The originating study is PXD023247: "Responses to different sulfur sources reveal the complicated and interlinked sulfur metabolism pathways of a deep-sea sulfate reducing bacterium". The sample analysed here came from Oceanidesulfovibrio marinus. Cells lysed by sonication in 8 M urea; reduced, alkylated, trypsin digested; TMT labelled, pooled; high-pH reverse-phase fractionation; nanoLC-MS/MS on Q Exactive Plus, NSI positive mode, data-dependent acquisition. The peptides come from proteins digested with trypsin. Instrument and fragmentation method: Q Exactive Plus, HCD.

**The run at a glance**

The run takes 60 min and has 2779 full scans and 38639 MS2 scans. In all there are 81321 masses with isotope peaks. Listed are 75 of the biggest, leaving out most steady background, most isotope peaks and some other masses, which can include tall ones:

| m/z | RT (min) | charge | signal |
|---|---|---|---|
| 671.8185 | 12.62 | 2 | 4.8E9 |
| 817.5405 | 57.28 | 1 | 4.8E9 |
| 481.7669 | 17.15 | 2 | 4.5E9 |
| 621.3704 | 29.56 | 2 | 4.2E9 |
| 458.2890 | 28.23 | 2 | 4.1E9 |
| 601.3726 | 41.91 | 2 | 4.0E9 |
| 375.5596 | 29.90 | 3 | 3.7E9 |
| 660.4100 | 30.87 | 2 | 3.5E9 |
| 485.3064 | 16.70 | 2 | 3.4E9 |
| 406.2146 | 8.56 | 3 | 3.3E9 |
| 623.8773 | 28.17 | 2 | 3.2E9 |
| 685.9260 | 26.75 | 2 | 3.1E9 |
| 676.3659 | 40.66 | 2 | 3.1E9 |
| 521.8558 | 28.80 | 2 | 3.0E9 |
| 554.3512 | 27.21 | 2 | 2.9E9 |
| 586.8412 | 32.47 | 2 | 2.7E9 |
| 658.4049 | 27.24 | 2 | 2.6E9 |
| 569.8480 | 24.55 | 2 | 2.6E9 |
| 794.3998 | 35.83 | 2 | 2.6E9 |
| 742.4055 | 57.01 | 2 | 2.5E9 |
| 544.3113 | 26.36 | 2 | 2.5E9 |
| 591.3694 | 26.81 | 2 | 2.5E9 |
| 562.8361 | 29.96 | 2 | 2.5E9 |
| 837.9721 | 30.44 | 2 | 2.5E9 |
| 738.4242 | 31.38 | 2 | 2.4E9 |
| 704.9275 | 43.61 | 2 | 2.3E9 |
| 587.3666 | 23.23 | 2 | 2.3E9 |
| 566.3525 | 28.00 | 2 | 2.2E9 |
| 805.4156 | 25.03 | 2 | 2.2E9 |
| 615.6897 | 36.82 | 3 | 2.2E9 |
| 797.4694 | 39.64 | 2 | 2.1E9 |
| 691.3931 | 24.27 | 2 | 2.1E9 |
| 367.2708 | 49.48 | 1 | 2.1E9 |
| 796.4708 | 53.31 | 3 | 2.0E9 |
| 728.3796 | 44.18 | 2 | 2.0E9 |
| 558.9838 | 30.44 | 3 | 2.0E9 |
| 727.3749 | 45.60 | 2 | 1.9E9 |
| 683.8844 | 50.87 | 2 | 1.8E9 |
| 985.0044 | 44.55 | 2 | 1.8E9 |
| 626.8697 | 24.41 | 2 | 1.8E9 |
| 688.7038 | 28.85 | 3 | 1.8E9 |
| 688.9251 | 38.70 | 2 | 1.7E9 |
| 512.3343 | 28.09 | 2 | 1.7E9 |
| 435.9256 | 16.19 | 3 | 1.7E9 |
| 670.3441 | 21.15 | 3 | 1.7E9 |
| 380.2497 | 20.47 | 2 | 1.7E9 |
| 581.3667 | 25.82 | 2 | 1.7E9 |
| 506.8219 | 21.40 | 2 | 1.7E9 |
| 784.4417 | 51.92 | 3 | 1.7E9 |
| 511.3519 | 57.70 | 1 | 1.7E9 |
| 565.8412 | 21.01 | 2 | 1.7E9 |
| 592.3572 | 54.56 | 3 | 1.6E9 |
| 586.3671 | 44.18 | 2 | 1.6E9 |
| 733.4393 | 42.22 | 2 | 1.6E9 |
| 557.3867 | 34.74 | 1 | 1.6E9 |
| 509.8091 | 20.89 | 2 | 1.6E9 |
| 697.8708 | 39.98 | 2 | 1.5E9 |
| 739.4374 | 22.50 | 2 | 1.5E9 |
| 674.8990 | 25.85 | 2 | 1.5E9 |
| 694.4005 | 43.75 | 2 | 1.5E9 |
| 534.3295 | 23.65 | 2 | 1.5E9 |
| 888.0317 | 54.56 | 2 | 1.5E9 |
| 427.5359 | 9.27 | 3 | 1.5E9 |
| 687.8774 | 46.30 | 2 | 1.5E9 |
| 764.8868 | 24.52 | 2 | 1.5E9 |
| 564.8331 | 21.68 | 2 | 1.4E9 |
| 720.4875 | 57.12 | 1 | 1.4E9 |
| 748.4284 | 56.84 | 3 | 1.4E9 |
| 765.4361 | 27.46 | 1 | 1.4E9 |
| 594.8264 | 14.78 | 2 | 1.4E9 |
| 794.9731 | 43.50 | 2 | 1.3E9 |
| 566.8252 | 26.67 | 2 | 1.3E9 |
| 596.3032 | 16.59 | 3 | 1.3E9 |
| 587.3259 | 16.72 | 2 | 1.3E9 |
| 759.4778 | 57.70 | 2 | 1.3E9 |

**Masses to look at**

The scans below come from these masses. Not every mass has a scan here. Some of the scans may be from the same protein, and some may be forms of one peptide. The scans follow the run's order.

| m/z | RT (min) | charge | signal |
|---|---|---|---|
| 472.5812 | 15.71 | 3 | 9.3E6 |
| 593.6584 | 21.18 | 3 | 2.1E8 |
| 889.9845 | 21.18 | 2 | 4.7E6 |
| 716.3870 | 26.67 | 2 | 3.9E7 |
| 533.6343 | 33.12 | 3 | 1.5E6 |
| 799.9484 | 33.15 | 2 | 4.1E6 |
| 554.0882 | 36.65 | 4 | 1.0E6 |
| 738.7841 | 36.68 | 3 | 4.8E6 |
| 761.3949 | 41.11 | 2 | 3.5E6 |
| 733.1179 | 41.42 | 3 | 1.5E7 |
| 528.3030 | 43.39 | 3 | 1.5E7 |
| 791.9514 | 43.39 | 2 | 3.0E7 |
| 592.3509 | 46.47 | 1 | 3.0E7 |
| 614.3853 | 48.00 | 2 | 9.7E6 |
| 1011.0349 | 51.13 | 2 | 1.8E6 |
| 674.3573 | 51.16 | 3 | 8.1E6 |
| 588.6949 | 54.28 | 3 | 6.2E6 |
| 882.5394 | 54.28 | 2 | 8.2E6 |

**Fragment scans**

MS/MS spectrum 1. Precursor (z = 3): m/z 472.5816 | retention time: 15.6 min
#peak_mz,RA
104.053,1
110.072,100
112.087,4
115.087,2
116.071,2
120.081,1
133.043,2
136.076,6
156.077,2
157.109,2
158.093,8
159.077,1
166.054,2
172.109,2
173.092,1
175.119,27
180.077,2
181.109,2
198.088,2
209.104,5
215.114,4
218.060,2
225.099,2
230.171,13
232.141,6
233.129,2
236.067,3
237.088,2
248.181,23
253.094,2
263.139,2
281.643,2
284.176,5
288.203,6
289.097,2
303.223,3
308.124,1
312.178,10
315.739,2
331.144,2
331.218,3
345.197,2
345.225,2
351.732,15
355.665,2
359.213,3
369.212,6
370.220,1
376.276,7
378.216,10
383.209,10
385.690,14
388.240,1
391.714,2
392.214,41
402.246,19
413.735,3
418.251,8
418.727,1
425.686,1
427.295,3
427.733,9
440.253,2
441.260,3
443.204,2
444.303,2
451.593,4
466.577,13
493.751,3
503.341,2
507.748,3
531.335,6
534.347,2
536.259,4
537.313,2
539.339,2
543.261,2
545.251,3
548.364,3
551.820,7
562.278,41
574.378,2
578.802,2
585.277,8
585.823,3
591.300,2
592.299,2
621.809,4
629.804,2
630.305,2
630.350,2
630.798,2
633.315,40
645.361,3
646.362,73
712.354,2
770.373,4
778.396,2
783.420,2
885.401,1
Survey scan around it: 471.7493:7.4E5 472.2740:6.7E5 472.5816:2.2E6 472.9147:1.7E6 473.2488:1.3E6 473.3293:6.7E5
Suggested sequence: [TMT6plex]-TSLDHAC[Carbamidomethyl]GLGR [0.99]
Source protein: Class I SAM-dependent methyltransferase (E8L03_02225, A0ABX6NB47)
Ions assigned: imm(H) (110.07), b4 (646.36), b5^2 (392.21), y5 (562.28), y6 (633.32), y1 (175.12), y4 (402.25), y7^2 (385.69), tag ion (230.17), prec-H2O^3 (466.58), b5-H2O^2 (383.21), b6^2 (427.73), y1-NH3 (158.09), b2 (418.25), y2 (232.14), b3 (531.34), int. HA (209.10), imm(R-NH3) (112.09), b8^2 (536.26), y7 (770.37), y2-NH3 (215.11), y5-NH3 (545.25), a1 (303.22), b1 (331.22), b7^2 (507.75), int. DH-CO (225.10), int. HA-CO (181.11), imm(C(cam)) (133.04), int. C[Carbamidomethyl]GL (331.14), int. AC[Carbamidomethyl]G (289.10), int. C[Carbamidomethyl]G (218.06), y1-H2O (157.11), a3 (503.34), y8^2 (443.20), b5 (783.42), int. DH (253.09), y3 (345.23), y5^2 (281.64), y10^2 (543.26), y8 (885.40), b6-H2O^2 (418.73)

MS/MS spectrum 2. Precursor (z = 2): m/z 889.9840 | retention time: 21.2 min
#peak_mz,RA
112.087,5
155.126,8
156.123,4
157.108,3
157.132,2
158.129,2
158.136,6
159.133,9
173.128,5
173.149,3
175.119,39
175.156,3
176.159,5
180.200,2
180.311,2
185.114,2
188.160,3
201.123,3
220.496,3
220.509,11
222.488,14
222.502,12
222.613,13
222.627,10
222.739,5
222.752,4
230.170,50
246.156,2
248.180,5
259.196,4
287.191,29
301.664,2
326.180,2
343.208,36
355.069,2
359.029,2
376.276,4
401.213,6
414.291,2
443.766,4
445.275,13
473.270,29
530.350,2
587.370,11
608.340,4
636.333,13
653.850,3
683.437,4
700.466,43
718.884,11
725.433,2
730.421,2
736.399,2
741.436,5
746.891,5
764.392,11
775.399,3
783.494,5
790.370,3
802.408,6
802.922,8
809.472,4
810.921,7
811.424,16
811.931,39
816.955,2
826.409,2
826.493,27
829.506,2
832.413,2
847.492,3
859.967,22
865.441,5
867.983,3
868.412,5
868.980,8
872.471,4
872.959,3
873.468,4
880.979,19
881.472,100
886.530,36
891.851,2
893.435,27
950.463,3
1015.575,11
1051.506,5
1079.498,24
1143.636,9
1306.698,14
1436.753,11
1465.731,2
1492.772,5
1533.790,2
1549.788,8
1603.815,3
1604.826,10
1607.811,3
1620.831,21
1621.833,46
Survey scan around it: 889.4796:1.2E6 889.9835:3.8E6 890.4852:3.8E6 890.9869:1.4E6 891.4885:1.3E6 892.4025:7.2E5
Suggested sequence: [TMT6plex]-GWYQEGEK[TMT6plex]PAR [0.99]
Source protein: Cupin domain-containing protein (E8L03_01935, A0ABX6NAZ7)
Ions assigned: prec-NH3^2 (881.47), tag ion (230.17), y4 (700.47), y1 (175.12), y3 (343.21), y6 (886.53), b2 (473.27), b1 (287.19), b5 (893.44), b7 (1079.50), prec-H2O^2 (880.98), y9 (1306.70), a2 (445.28), b3 (636.33), b4 (764.39), b8^2 (718.88), b8 (1436.75), y7 (1015.58), y8 (1143.64), b10^2 (802.92), y10 (1492.77), a5 (865.44), imm(R-NH3) (112.09), y10^2 (746.89), a7 (1051.51), a1 (259.20), a3 (608.34), y6^2 (443.77), y4-NH3 (683.44), y1-H2O (157.11), b6 (950.46), y9^2 (653.85), a4 (736.40), y5 (829.51), y2 (246.16), y3-NH3 (326.18)

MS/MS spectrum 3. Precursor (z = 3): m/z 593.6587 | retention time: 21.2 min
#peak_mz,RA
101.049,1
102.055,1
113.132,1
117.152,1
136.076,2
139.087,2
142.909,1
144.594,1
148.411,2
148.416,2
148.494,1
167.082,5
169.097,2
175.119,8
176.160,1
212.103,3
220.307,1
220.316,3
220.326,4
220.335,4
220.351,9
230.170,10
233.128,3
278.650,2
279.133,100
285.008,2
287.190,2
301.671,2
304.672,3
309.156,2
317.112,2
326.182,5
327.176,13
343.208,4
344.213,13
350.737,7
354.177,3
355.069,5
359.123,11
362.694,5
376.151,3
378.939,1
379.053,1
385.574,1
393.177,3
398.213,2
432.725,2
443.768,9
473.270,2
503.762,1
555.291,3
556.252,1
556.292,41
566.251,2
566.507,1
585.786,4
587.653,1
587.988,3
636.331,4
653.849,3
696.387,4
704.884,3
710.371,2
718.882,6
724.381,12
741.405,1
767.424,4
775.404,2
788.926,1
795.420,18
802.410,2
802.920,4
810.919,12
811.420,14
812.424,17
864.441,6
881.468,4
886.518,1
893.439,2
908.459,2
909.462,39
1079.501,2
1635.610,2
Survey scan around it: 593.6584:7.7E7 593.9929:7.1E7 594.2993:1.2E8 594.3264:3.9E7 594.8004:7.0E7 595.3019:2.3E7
The same neutral mass as scan 2, at another charge and at about the same time. Shared peaks include that scan's b7, b8^2, b10^2, y1, y3, y6, y6^2 and y9^2.
Suggested sequence: [TMT6plex]-GWYQEGEK[TMT6plex]PAR [0.90]
Source protein: Cupin domain-containing protein (E8L03_01935, A0ABX6NAZ7)
Ions assigned: tag ion (230.17), y6^2 (443.77), y1 (175.12), y4^2 (350.74), b8^2 (718.88), y3-NH3 (326.18), y3 (343.21), b10^2 (802.92), b3 (636.33), prec-NH3^3 (587.99), y9^2 (653.85), imm(Y) (136.08), b2 (473.27), b1 (287.19), b5 (893.44), b7 (1079.50), b8-NH3^2 (710.37), prec-H2O^3 (587.65), y6 (886.52), imm(E) (102.06)

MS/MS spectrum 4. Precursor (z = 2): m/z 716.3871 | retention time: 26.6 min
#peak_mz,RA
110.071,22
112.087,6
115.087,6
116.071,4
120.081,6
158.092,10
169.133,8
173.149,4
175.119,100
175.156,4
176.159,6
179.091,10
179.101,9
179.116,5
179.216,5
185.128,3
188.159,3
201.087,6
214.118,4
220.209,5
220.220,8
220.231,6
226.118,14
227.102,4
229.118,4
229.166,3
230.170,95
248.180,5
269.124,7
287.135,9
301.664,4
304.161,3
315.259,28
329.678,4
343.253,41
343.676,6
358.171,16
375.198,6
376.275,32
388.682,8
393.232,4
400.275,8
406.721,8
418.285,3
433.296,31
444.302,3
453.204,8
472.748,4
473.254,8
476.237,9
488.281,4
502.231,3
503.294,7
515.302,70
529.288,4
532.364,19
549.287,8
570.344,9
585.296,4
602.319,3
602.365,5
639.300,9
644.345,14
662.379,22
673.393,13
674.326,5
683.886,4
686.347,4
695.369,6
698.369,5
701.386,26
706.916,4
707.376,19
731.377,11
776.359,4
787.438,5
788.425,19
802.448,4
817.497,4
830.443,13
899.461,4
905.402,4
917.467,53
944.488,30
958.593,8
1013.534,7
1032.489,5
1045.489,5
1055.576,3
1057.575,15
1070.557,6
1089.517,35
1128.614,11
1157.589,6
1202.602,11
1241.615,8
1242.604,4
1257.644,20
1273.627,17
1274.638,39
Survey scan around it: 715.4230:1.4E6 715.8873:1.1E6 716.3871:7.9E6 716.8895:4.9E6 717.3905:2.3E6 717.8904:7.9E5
Suggested sequence: [TMT6plex]-IGDESVNIAER [0.99]
Source protein: Phosphate-specific transport system accessory protein PhoU (phoU, A0ABX6NKP7)
Ions assigned: y1 (175.12), tag ion (230.17), b3 (515.30), y8 (917.47), b1 (343.25), y10 (1089.52), b7 (944.49), a1 (315.26), y6 (701.39), b10 (1257.64), prec-H2O^2 (707.38), y7 (788.43), y3-NH3 (358.17), b8 (1057.58), b4 (644.35), b6 (830.44), b9 (1128.61), b5 (731.38), y1-NH3 (158.09), y2-NH3 (287.14), b2 (400.28), imm(R-NH3) (112.09), int. AE (201.09), y3 (375.20), y9 (1032.49), y4 (488.28), y5^2 (301.66), int. VN (214.12), y8-H2O (899.46), a6 (802.45), y5-NH3 (585.30), int. IA (185.13), y5 (602.32), y2 (304.16)

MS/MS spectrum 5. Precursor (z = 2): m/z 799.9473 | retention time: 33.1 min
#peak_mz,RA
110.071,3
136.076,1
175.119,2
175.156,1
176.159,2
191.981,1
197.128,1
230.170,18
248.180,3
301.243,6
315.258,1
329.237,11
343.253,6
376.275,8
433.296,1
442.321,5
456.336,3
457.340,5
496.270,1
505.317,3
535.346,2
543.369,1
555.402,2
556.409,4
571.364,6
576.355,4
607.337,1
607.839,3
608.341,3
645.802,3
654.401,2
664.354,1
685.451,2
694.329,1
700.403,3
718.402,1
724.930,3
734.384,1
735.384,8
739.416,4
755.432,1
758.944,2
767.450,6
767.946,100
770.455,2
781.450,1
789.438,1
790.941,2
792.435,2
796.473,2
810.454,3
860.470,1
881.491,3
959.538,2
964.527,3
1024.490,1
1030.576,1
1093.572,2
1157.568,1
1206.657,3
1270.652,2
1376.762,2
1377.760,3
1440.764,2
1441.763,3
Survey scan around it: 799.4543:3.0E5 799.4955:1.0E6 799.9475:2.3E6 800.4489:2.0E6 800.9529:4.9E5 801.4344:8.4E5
Suggested sequence: [TMT6plex]-VLEM[Oxidation]AAYAEK[TMT6plex] [0.99]
Source protein: Phosphate-specific transport system accessory protein PhoU (phoU, A0ABX6NKP7)
Ions assigned: prec-CH4SO^2 (767.95), tag ion (230.17), b1 (329.24), y1 (376.28), a1 (301.24), b3 (571.36), b2 (442.32), y3 (576.36), y4 (739.42), y7-CH4SO (964.53), y9-CH4SO (1206.66), y5 (810.45), y6 (881.49), y2 (505.32), b4-CH4SO (654.40), y8-CH4SO (1093.57), b7-CH4SO (959.54), prec-H2O^2 (790.94), y9 (1270.65), b6-CH4SO (796.47), a3 (543.37), y8 (1157.57), b5 (789.44), b8-CH4SO (1030.58), imm(Y) (136.08), b6 (860.47), b4 (718.40)

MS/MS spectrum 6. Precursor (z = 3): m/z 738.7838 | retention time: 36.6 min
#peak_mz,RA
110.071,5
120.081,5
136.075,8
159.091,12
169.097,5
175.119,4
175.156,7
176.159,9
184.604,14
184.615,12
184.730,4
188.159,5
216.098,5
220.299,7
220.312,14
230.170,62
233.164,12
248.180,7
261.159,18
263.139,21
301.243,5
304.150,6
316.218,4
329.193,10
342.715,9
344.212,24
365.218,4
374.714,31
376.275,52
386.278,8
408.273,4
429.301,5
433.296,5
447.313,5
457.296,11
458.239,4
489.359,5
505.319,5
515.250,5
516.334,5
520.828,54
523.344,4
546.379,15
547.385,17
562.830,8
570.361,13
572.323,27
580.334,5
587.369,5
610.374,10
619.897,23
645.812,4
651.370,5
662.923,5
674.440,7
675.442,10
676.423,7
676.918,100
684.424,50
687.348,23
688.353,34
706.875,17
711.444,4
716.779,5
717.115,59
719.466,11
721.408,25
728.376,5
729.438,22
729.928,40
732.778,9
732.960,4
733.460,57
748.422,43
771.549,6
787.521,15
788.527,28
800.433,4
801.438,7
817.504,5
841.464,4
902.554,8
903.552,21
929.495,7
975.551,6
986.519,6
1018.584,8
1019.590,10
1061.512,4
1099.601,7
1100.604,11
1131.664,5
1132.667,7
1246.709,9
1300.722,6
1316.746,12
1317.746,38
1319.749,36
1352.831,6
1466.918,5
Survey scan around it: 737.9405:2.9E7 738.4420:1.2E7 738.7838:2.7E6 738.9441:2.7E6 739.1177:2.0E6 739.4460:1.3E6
Suggested sequence: [TMT6plex]-ALK[TMT6plex]PGDVVNIPAGM[Oxidation]K[TMT6plex] picked at isotope +1 [0.99]
Source protein: Cupin domain-containing protein (E8L03_01935, A0ABX6NAZ7)
Ions assigned: b9^2 (676.92), tag ion (230.17), prec-CH4SO^3 (717.12), b10^2 (733.46), b6^2 (520.83), y1 (376.28), y5-CH4SO (684.42), y5 (748.42), y5^2 (374.71), b8^2 (619.90), b7^2 (570.36), y5-CH4SO^2 (342.72), prec-NH3^3 (732.78), b3^2 (386.28), y7 (975.55), b3 (771.55), b9 (1352.83), y4-CH4SO (587.37), b12^2 (817.50), y3-CH4SO (516.33), y3 (580.33), y4 (651.37)

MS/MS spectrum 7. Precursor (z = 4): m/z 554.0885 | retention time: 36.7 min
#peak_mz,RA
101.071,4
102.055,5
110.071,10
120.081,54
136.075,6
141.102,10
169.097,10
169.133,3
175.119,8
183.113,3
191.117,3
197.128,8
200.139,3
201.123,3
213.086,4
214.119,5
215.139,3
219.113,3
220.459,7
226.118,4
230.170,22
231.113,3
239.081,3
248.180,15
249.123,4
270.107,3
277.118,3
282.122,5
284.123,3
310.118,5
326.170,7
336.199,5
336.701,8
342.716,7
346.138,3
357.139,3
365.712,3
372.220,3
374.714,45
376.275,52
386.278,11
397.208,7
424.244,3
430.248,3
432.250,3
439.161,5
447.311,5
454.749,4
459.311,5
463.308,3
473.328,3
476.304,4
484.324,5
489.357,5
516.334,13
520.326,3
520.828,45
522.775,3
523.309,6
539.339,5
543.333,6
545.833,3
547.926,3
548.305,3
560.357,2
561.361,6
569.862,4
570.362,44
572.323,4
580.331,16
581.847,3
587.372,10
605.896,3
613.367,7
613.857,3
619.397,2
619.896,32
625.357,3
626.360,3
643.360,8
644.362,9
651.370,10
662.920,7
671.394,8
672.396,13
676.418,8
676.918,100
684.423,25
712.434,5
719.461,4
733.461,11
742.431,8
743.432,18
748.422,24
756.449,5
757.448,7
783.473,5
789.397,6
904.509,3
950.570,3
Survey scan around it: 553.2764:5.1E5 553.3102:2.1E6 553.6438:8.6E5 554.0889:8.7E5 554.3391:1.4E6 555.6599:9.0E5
Suggested sequence: [TMT6plex]-ALK[TMT6plex]PGDVVNIPAGM[Oxidation]K[TMT6plex] [0.99]
Source protein: Cupin domain-containing protein (E8L03_01935, A0ABX6NAZ7)
Ions assigned: b9^2 (676.92), y1 (376.28), y5^2 (374.71), b6^2 (520.83), b7^2 (570.36), b8^2 (619.90), y5-CH4SO (684.42), y5 (748.42), tag ion (230.17), y3 (580.33), y3-CH4SO (516.33), b3^2 (386.28), b10^2 (733.46), y4-CH4SO (587.37), int. PA (169.10), y4 (651.37), int. PA-CO (141.10), y5-CH4SO^2 (342.72), b7-H2O^2 (561.36), y2 (523.31), y2-CH4SO (459.31), int. VN (214.12), int. PAG (226.12), int. PGD (270.11)

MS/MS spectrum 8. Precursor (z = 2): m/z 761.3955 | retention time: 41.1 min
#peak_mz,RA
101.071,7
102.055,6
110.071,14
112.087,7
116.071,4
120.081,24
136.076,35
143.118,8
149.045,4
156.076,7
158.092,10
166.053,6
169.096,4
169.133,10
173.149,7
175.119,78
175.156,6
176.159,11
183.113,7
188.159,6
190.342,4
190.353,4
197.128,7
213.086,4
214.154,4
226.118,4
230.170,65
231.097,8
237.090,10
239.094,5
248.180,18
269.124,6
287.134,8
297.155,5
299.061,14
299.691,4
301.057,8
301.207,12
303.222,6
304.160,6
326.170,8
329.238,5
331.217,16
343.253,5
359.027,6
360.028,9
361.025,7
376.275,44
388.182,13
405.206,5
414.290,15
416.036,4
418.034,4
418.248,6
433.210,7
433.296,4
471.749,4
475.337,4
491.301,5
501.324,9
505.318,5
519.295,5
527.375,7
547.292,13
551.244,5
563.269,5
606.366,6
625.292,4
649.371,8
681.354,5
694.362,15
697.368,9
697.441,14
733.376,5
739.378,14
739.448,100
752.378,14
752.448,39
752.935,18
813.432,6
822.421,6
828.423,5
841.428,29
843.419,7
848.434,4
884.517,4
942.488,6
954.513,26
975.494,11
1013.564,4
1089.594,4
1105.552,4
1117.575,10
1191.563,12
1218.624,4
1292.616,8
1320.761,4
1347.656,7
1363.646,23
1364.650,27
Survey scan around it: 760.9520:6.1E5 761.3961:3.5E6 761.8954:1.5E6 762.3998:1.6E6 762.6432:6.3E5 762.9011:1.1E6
Suggested sequence: [TMT6plex]-TSEFFLYTER [0.99]
Source protein: Histone-lysine N-methyltransferase (E8L03_14670, A0ABX6NHI6)
Ions assigned: y1 (175.12), tag ion (230.17), imm(Y) (136.08), b5 (841.43), b6 (954.51), imm(F) (120.08), b1 (331.22), b4 (694.36), prec-H2O^2 (752.38), b3 (547.29), y3-NH3 (388.18), y9 (1191.56), y7 (975.49), b7 (1117.58), y1-NH3 (158.09), y2-NH3 (287.13), b9 (1347.66), imm(R-NH3) (112.09), a1 (303.22), b2 (418.25), a5 (813.43), imm(E) (102.06), y2 (304.16), y4-NH3 (551.24), y6 (828.42), y5 (681.35), y3 (405.21), a3 (519.30), b8 (1218.62)

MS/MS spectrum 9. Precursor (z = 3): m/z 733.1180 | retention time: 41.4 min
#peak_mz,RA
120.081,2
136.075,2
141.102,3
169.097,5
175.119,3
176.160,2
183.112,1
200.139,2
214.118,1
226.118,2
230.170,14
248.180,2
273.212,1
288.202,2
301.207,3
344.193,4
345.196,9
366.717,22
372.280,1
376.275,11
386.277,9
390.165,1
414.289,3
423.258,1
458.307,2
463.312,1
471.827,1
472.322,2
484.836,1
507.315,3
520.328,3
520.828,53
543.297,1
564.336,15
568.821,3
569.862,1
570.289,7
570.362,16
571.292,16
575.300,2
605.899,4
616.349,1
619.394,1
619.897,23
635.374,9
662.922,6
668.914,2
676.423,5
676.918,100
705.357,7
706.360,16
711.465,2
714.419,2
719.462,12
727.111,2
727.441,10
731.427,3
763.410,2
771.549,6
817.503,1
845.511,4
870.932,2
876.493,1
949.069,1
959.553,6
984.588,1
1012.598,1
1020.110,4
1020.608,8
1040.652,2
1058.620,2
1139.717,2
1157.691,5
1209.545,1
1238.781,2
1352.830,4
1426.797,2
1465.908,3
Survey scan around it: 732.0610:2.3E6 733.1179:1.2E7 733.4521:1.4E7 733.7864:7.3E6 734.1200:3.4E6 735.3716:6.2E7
Compared with scan 7, this peptide measures about 15.99 Da lighter. Shared peaks include scan 7's b3^2, b6^2, b7^2, b8^2, b9^2 and y1. Moved by the same mass, divided by the ion's charge: that scan's y2 to 507.32, y3 to 564.34, y4 to 635.37, y5^2 to 366.72.
Suggested sequence: [TMT6plex]-ALK[TMT6plex]PGDVVNIPAGMK[TMT6plex] [0.99]
Source protein: Cupin domain-containing protein (E8L03_01935, A0ABX6NAZ7)
Ions assigned: b9^2 (676.92), b6^2 (520.83), b8^2 (619.90), y5^2 (366.72), b7^2 (570.36), y3 (564.34), tag ion (230.17), y1 (376.28), prec-NH3^3 (727.44), b3^2 (386.28), y4 (635.37), y7 (959.55), b3 (771.55), y9 (1157.69), int. PA (169.10), y6 (845.51), b9 (1352.83), y2 (507.32), b10 (1465.91), int. PA-CO (141.10), b2 (414.29), b1 (301.21), b6 (1040.65), int. PAG (226.12), y12 (1426.80), b7 (1139.72), prec-H2O^3 (727.11), y8 (1058.62), b8 (1238.78), a1 (273.21), int. VN (214.12), b12^2 (817.50), y14^2 (949.07), y6^2 (423.26), b5^2 (463.31)

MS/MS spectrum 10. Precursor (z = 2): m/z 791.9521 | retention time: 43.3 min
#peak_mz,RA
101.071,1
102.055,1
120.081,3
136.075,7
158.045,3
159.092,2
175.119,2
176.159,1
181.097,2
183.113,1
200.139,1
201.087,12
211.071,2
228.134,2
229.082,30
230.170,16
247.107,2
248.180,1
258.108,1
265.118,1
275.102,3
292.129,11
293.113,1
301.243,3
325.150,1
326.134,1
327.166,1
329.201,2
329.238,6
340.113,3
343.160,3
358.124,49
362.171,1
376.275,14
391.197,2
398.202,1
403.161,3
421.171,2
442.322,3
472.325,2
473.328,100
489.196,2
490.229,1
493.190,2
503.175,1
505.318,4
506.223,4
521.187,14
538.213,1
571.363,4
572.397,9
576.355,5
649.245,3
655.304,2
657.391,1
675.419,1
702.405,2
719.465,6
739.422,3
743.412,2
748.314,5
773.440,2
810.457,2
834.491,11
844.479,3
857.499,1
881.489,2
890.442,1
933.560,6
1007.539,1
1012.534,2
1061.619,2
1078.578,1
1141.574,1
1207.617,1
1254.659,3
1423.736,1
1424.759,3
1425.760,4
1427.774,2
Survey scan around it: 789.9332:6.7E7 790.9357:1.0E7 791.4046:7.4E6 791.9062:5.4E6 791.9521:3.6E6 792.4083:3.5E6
Relative to scan 5, this peptide measures about 15.99 Da lighter. Recurring here: that scan's b2, b3, y1, y2, y3, y4, y5 and y6. Shifted by that mass: scan 5's b4 to 702.41, b5 to 773.44, b6 to 844.48, y8 to 1141.57, y9 to 1254.66.
Suggested sequence: [TMT6plex]-VLEMAAYAEK[TMT6plex] [0.99]
Source protein: Phosphate-specific transport system accessory protein PhoU (phoU, A0ABX6NKP7)
Ions assigned: tag ion (230.17), y1 (376.28), imm(Y) (136.08), b1 (329.24), y3 (576.36), b3 (571.36), y2 (505.32), a1 (301.24), b6 (844.48), b2 (442.32), y9 (1254.66), y4 (739.42), y5 (810.46), b4 (702.41), b5 (773.44), y7 (1012.53), y6 (881.49), y8 (1141.57), b8 (1078.58), imm(E) (102.06), b7 (1007.54), b9 (1207.62)

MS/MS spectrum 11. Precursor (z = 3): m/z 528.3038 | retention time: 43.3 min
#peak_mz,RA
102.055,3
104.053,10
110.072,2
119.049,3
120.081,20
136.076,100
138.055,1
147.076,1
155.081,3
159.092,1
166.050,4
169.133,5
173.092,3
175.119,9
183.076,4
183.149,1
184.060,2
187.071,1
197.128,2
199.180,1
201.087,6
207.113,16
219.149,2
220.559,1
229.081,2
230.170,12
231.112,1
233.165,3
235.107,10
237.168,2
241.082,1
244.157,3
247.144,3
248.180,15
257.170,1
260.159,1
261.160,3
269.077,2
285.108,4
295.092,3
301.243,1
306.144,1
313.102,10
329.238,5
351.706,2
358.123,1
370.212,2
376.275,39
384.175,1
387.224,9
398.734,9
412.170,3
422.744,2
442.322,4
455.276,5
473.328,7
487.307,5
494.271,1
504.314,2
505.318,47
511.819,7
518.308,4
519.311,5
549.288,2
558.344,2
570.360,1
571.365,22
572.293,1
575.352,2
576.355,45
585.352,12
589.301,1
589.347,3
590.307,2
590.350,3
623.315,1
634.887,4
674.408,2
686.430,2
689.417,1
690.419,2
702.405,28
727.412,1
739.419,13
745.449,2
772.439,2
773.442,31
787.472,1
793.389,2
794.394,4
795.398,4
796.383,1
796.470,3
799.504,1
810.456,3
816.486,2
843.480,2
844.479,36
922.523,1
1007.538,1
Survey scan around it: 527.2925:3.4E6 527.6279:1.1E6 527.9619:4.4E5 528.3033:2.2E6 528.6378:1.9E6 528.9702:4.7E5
Same neutral mass as scan 10, at another charge and at about the same time. Shared peaks include scan 10's b5, b6, b7, y1, y2, y3, y4 and y5.
Suggested sequence: [TMT6plex]-VLEMAAYAEK[TMT6plex] [0.99]
Source protein: Phosphate-specific transport system accessory protein PhoU (phoU, A0ABX6NKP7)
Ions assigned: imm(Y) (136.08), y2 (505.32), y3 (576.36), y1 (376.28), b6 (844.48), b5 (773.44), b4 (702.41), b3 (571.37), int. AY-CO (207.11), y4 (739.42), tag ion (230.17), int. AY (235.11), imm(M) (104.05), int. AE (201.09), y2-H2O (487.31), b1 (329.24), int. AE-H2O (183.08), b2 (442.32), y5 (810.46), int. AE-CO (173.09), imm(E) (102.06), y2-H2O^2 (244.16), a5 (745.45), y3-H2O (558.34), a6 (816.49), y4^2 (370.21), a4 (674.41), a1 (301.24), int. AAY (306.14), b7 (1007.54)

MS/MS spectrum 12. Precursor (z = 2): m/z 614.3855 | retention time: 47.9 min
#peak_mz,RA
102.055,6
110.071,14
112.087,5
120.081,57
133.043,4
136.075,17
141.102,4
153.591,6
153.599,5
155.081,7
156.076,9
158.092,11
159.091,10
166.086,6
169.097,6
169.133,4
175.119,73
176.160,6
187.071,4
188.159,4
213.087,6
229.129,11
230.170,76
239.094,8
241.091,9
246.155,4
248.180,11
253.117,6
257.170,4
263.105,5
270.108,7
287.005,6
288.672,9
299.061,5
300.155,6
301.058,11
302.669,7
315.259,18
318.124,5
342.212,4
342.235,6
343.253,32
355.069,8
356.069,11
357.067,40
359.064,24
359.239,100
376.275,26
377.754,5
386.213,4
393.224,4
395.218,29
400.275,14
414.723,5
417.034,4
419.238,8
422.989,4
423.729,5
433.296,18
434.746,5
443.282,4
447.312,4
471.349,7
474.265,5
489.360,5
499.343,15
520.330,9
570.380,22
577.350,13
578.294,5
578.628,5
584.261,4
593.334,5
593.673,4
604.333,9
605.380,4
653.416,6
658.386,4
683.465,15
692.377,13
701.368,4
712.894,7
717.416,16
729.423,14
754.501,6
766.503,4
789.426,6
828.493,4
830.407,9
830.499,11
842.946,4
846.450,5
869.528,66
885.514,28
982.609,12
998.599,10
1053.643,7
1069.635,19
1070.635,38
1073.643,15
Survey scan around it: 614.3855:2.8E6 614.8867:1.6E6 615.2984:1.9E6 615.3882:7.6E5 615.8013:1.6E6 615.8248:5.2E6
Suggested sequence: [TMT6plex]-LGVALADLAR [0.99]
Source protein: DUF2254 domain-containing protein (E8L03_10495, A0ABX6NGI4)
Ions assigned: y3 (359.24), tag ion (230.17), y1 (175.12), b7 (869.53), b1 (343.25), y9 (885.51), b4 (570.38), a1 (315.26), b3 (499.34), b5 (683.47), y7 (729.42), b2 (400.28), b8 (982.61), y2-NH3 (229.13), y1-NH3 (158.09), b9 (1053.64), a3 (471.35), b6 (754.50), int. LAD (300.16), imm(R-NH3) (112.09), y4 (474.27), y9-NH3^2 (434.75), prec-H2O^2 (605.38), y2 (246.16), y6 (658.39), y3-NH3 (342.21), y8 (828.49)

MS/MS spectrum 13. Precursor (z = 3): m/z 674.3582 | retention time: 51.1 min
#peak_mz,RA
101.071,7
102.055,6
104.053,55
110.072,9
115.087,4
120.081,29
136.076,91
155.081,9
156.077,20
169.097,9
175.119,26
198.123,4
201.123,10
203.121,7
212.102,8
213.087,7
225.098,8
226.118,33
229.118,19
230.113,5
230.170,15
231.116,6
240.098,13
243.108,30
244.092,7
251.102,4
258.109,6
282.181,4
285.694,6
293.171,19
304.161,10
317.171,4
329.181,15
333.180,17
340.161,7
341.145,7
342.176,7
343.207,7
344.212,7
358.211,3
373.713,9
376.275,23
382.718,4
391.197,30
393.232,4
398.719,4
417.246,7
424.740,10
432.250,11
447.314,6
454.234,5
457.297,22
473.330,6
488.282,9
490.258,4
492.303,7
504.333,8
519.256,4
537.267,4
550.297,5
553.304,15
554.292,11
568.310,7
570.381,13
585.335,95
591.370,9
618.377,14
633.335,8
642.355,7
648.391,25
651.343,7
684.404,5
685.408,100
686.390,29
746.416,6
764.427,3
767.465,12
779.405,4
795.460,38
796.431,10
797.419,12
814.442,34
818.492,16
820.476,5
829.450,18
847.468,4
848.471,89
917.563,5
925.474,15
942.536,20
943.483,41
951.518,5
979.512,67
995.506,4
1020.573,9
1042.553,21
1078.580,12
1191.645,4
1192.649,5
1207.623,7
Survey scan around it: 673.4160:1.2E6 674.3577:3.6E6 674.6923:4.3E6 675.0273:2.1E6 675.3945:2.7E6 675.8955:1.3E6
Suggested sequence: [TMT6plex]-NLIDYMVEQTPAIER [0.99]
Source protein: Phosphate-specific transport system accessory protein PhoU (phoU, A0ABX6NKP7)
Ions assigned: b4 (685.41), y5 (585.34), imm(Y) (136.08), b5 (848.47), b6 (979.51), imm(M) (104.05), y8 (943.48), y7 (814.44), y1 (175.12), b2 (457.30), y9 (1042.55), y5^2 (293.17), int. ID (229.12), y8-H2O (925.47), tag ion (230.17), b3 (570.38), int. EQ-H2O (240.10), b7 (1078.58), y7-NH3 (797.42), y2 (304.16), y7-H2O (796.43), int. ID-CO (201.12), y4 (488.28), int. PA (169.10), int. QT-H2O (212.10), b8 (1207.62), y5-NH3 (568.31), b1 (344.21), y3 (417.25), int. MV-CO (203.12), imm(Q) (101.07), int. EQ (258.11), imm(E) (102.06), int. MV (231.12), a5 (820.48), int. QT (230.11), a6 (951.52), int. PAI (282.18), y7-H2O^2 (398.72)

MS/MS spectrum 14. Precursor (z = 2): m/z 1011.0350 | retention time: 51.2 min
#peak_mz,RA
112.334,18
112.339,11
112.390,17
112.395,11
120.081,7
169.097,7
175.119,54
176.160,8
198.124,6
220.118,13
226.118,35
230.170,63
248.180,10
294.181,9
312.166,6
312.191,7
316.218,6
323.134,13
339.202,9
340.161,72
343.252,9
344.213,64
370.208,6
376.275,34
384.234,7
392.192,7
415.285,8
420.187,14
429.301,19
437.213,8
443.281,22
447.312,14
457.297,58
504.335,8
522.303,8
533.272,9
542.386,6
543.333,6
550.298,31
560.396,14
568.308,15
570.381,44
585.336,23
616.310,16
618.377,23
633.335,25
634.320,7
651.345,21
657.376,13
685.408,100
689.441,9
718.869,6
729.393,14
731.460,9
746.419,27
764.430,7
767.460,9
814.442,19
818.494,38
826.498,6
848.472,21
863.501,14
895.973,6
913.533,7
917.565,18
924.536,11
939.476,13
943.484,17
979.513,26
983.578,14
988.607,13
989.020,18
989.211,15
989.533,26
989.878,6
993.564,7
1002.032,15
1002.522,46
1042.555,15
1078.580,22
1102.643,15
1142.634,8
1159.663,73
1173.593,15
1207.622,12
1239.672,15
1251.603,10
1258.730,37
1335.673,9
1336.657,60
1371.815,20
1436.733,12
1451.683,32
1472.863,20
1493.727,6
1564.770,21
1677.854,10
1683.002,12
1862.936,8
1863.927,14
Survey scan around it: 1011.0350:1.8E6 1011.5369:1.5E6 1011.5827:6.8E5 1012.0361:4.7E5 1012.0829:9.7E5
Same neutral mass as scan 13, at another charge and at about the same time. The peaks in common include scan 13's b6, b7, b8, y1, y5, y7, y8 and y9.
Suggested sequence: [TMT6plex]-NLIDYMVEQTPAIER [0.99]
Source protein: Phosphate-specific transport system accessory protein PhoU (phoU, A0ABX6NKP7)
Ions assigned: b4 (685.41), b1 (344.21), tag ion (230.17), y11 (1336.66), b2 (457.30), y1 (175.12), prec-NH3^2 (1002.52), b3 (570.38), y12 (1451.68), b6 (979.51), y5 (585.34), b7 (1078.58), y13 (1564.77), b5 (848.47), a2 (429.30), y7 (814.44), y8 (943.48), prec-H2O^2 (1002.03), y9 (1042.56), y10 (1173.59), y5-NH3 (568.31), b8 (1207.62), b10 (1436.73), y14 (1677.85), b9 (1335.67), a3 (542.39), a1 (316.22)

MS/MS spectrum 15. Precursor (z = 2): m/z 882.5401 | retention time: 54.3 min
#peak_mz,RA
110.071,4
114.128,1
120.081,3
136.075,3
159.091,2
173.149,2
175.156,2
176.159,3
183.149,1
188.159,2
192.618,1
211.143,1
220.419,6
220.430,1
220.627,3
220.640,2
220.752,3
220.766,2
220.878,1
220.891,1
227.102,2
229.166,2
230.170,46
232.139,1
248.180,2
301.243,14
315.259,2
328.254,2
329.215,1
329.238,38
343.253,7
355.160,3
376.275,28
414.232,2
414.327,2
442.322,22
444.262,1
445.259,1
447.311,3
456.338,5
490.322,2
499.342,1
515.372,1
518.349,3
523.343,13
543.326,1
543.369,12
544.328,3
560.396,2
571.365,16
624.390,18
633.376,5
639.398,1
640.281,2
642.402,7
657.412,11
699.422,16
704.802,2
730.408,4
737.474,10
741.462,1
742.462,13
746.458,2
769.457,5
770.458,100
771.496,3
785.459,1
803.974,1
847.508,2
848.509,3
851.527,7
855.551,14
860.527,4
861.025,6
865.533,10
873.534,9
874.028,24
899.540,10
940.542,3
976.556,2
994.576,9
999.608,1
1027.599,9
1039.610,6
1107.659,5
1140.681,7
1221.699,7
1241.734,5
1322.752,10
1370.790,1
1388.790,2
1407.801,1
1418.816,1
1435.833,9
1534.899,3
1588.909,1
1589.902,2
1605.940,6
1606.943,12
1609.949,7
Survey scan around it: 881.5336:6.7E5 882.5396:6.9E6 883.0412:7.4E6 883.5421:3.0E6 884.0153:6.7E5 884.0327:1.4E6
Suggested sequence: [TMT6plex]-VLTNLEQLTFK[TMT6plex] [0.99]
Source protein: AAA family ATPase (E8L03_01620, A0ABX6NAU5)
Ions assigned: tag ion (230.17), b1 (329.24), y1 (376.28), prec-NH3^2 (874.03), b2 (442.32), y3 (624.39), a1 (301.24), y2 (523.34), b3 (543.37), b4 (657.41), y5 (865.53), b6 (899.54), y9 (1322.75), y4 (737.47), prec-H2O^2 (873.53), y6 (994.58), b7 (1027.60), y10 (1435.83), b8 (1140.68), y8 (1221.70), b9 (1241.73), y7 (1107.66), imm(F) (120.08), y5-NH3 (848.51), a2 (414.33), y6-H2O (976.56), b10 (1388.79), b10-H2O (1370.79), y10-NH3 (1418.82), a3 (515.37), a7 (999.61), b4-H2O (639.40)

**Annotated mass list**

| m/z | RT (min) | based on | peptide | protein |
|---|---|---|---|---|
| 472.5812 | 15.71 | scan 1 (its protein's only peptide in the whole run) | [TMT6plex]-TSLDHAC[Carbamidomethyl]GLGR | Class I SAM-dependent methyltransferase (A0ABX6NB47) (rests on one peptide) |
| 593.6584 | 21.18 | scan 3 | [TMT6plex]-GWYQEGEK[TMT6plex]PAR | Cupin domain-containing protein (A0ABX6NAZ7) |
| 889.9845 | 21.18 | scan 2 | [TMT6plex]-GWYQEGEK[TMT6plex]PAR | Cupin domain-containing protein (A0ABX6NAZ7) |
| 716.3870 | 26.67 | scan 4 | [TMT6plex]-IGDESVNIAER | phoU |
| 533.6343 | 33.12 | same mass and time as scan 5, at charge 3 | [TMT6plex]-VLEM[Oxidation]AAYAEK[TMT6plex] | phoU |
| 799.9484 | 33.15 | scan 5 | [TMT6plex]-VLEM[Oxidation]AAYAEK[TMT6plex] | phoU |
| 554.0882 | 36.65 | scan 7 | [TMT6plex]-ALK[TMT6plex]PGDVVNIPAGM[Oxidation]K[TMT6plex] | Cupin domain-containing protein (A0ABX6NAZ7) |
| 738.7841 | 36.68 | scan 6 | [TMT6plex]-ALK[TMT6plex]PGDVVNIPAGM[Oxidation]K[TMT6plex] picked at isotope +1 | Cupin domain-containing protein (A0ABX6NAZ7) |
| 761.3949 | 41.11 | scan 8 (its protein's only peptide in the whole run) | [TMT6plex]-TSEFFLYTER | Histone-lysine N-methyltransferase (A0ABX6NHI6) (rests on one peptide) |
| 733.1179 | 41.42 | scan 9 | [TMT6plex]-ALK[TMT6plex]PGDVVNIPAGMK[TMT6plex] | Cupin domain-containing protein (A0ABX6NAZ7) |
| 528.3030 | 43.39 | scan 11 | [TMT6plex]-VLEMAAYAEK[TMT6plex] | phoU |
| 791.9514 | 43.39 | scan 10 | [TMT6plex]-VLEMAAYAEK[TMT6plex] | phoU |
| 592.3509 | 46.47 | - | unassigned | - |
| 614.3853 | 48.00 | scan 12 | [TMT6plex]-LGVALADLAR | DUF2254 domain-containing protein (A0ABX6NGI4) |
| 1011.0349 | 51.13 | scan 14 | [TMT6plex]-NLIDYMVEQTPAIER | phoU |
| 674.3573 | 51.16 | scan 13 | [TMT6plex]-NLIDYMVEQTPAIER | phoU |
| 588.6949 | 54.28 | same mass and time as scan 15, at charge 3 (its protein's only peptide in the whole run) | [TMT6plex]-VLTNLEQLTFK[TMT6plex] | AAA family ATPase (A0ABX6NAU5) (rests on one peptide) |
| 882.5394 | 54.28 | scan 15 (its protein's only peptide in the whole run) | [TMT6plex]-VLTNLEQLTFK[TMT6plex] | AAA family ATPase (A0ABX6NAU5) (rests on one peptide) |

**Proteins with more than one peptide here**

- Scans 2, 3, 6, 7 and 9: 2 peptides of Cupin domain-containing protein (E8L03_01935, A0ABX6NAZ7). These scans cover residues 72-97 of its 137 residues.
- Scans 4, 5, 10, 11, 13 and 14: 3 peptides of Phosphate-specific transport system accessory protein PhoU (phoU, A0ABX6NKP7). These scans cover residues 16-25, 93-103 and 165-179 of its 220 residues.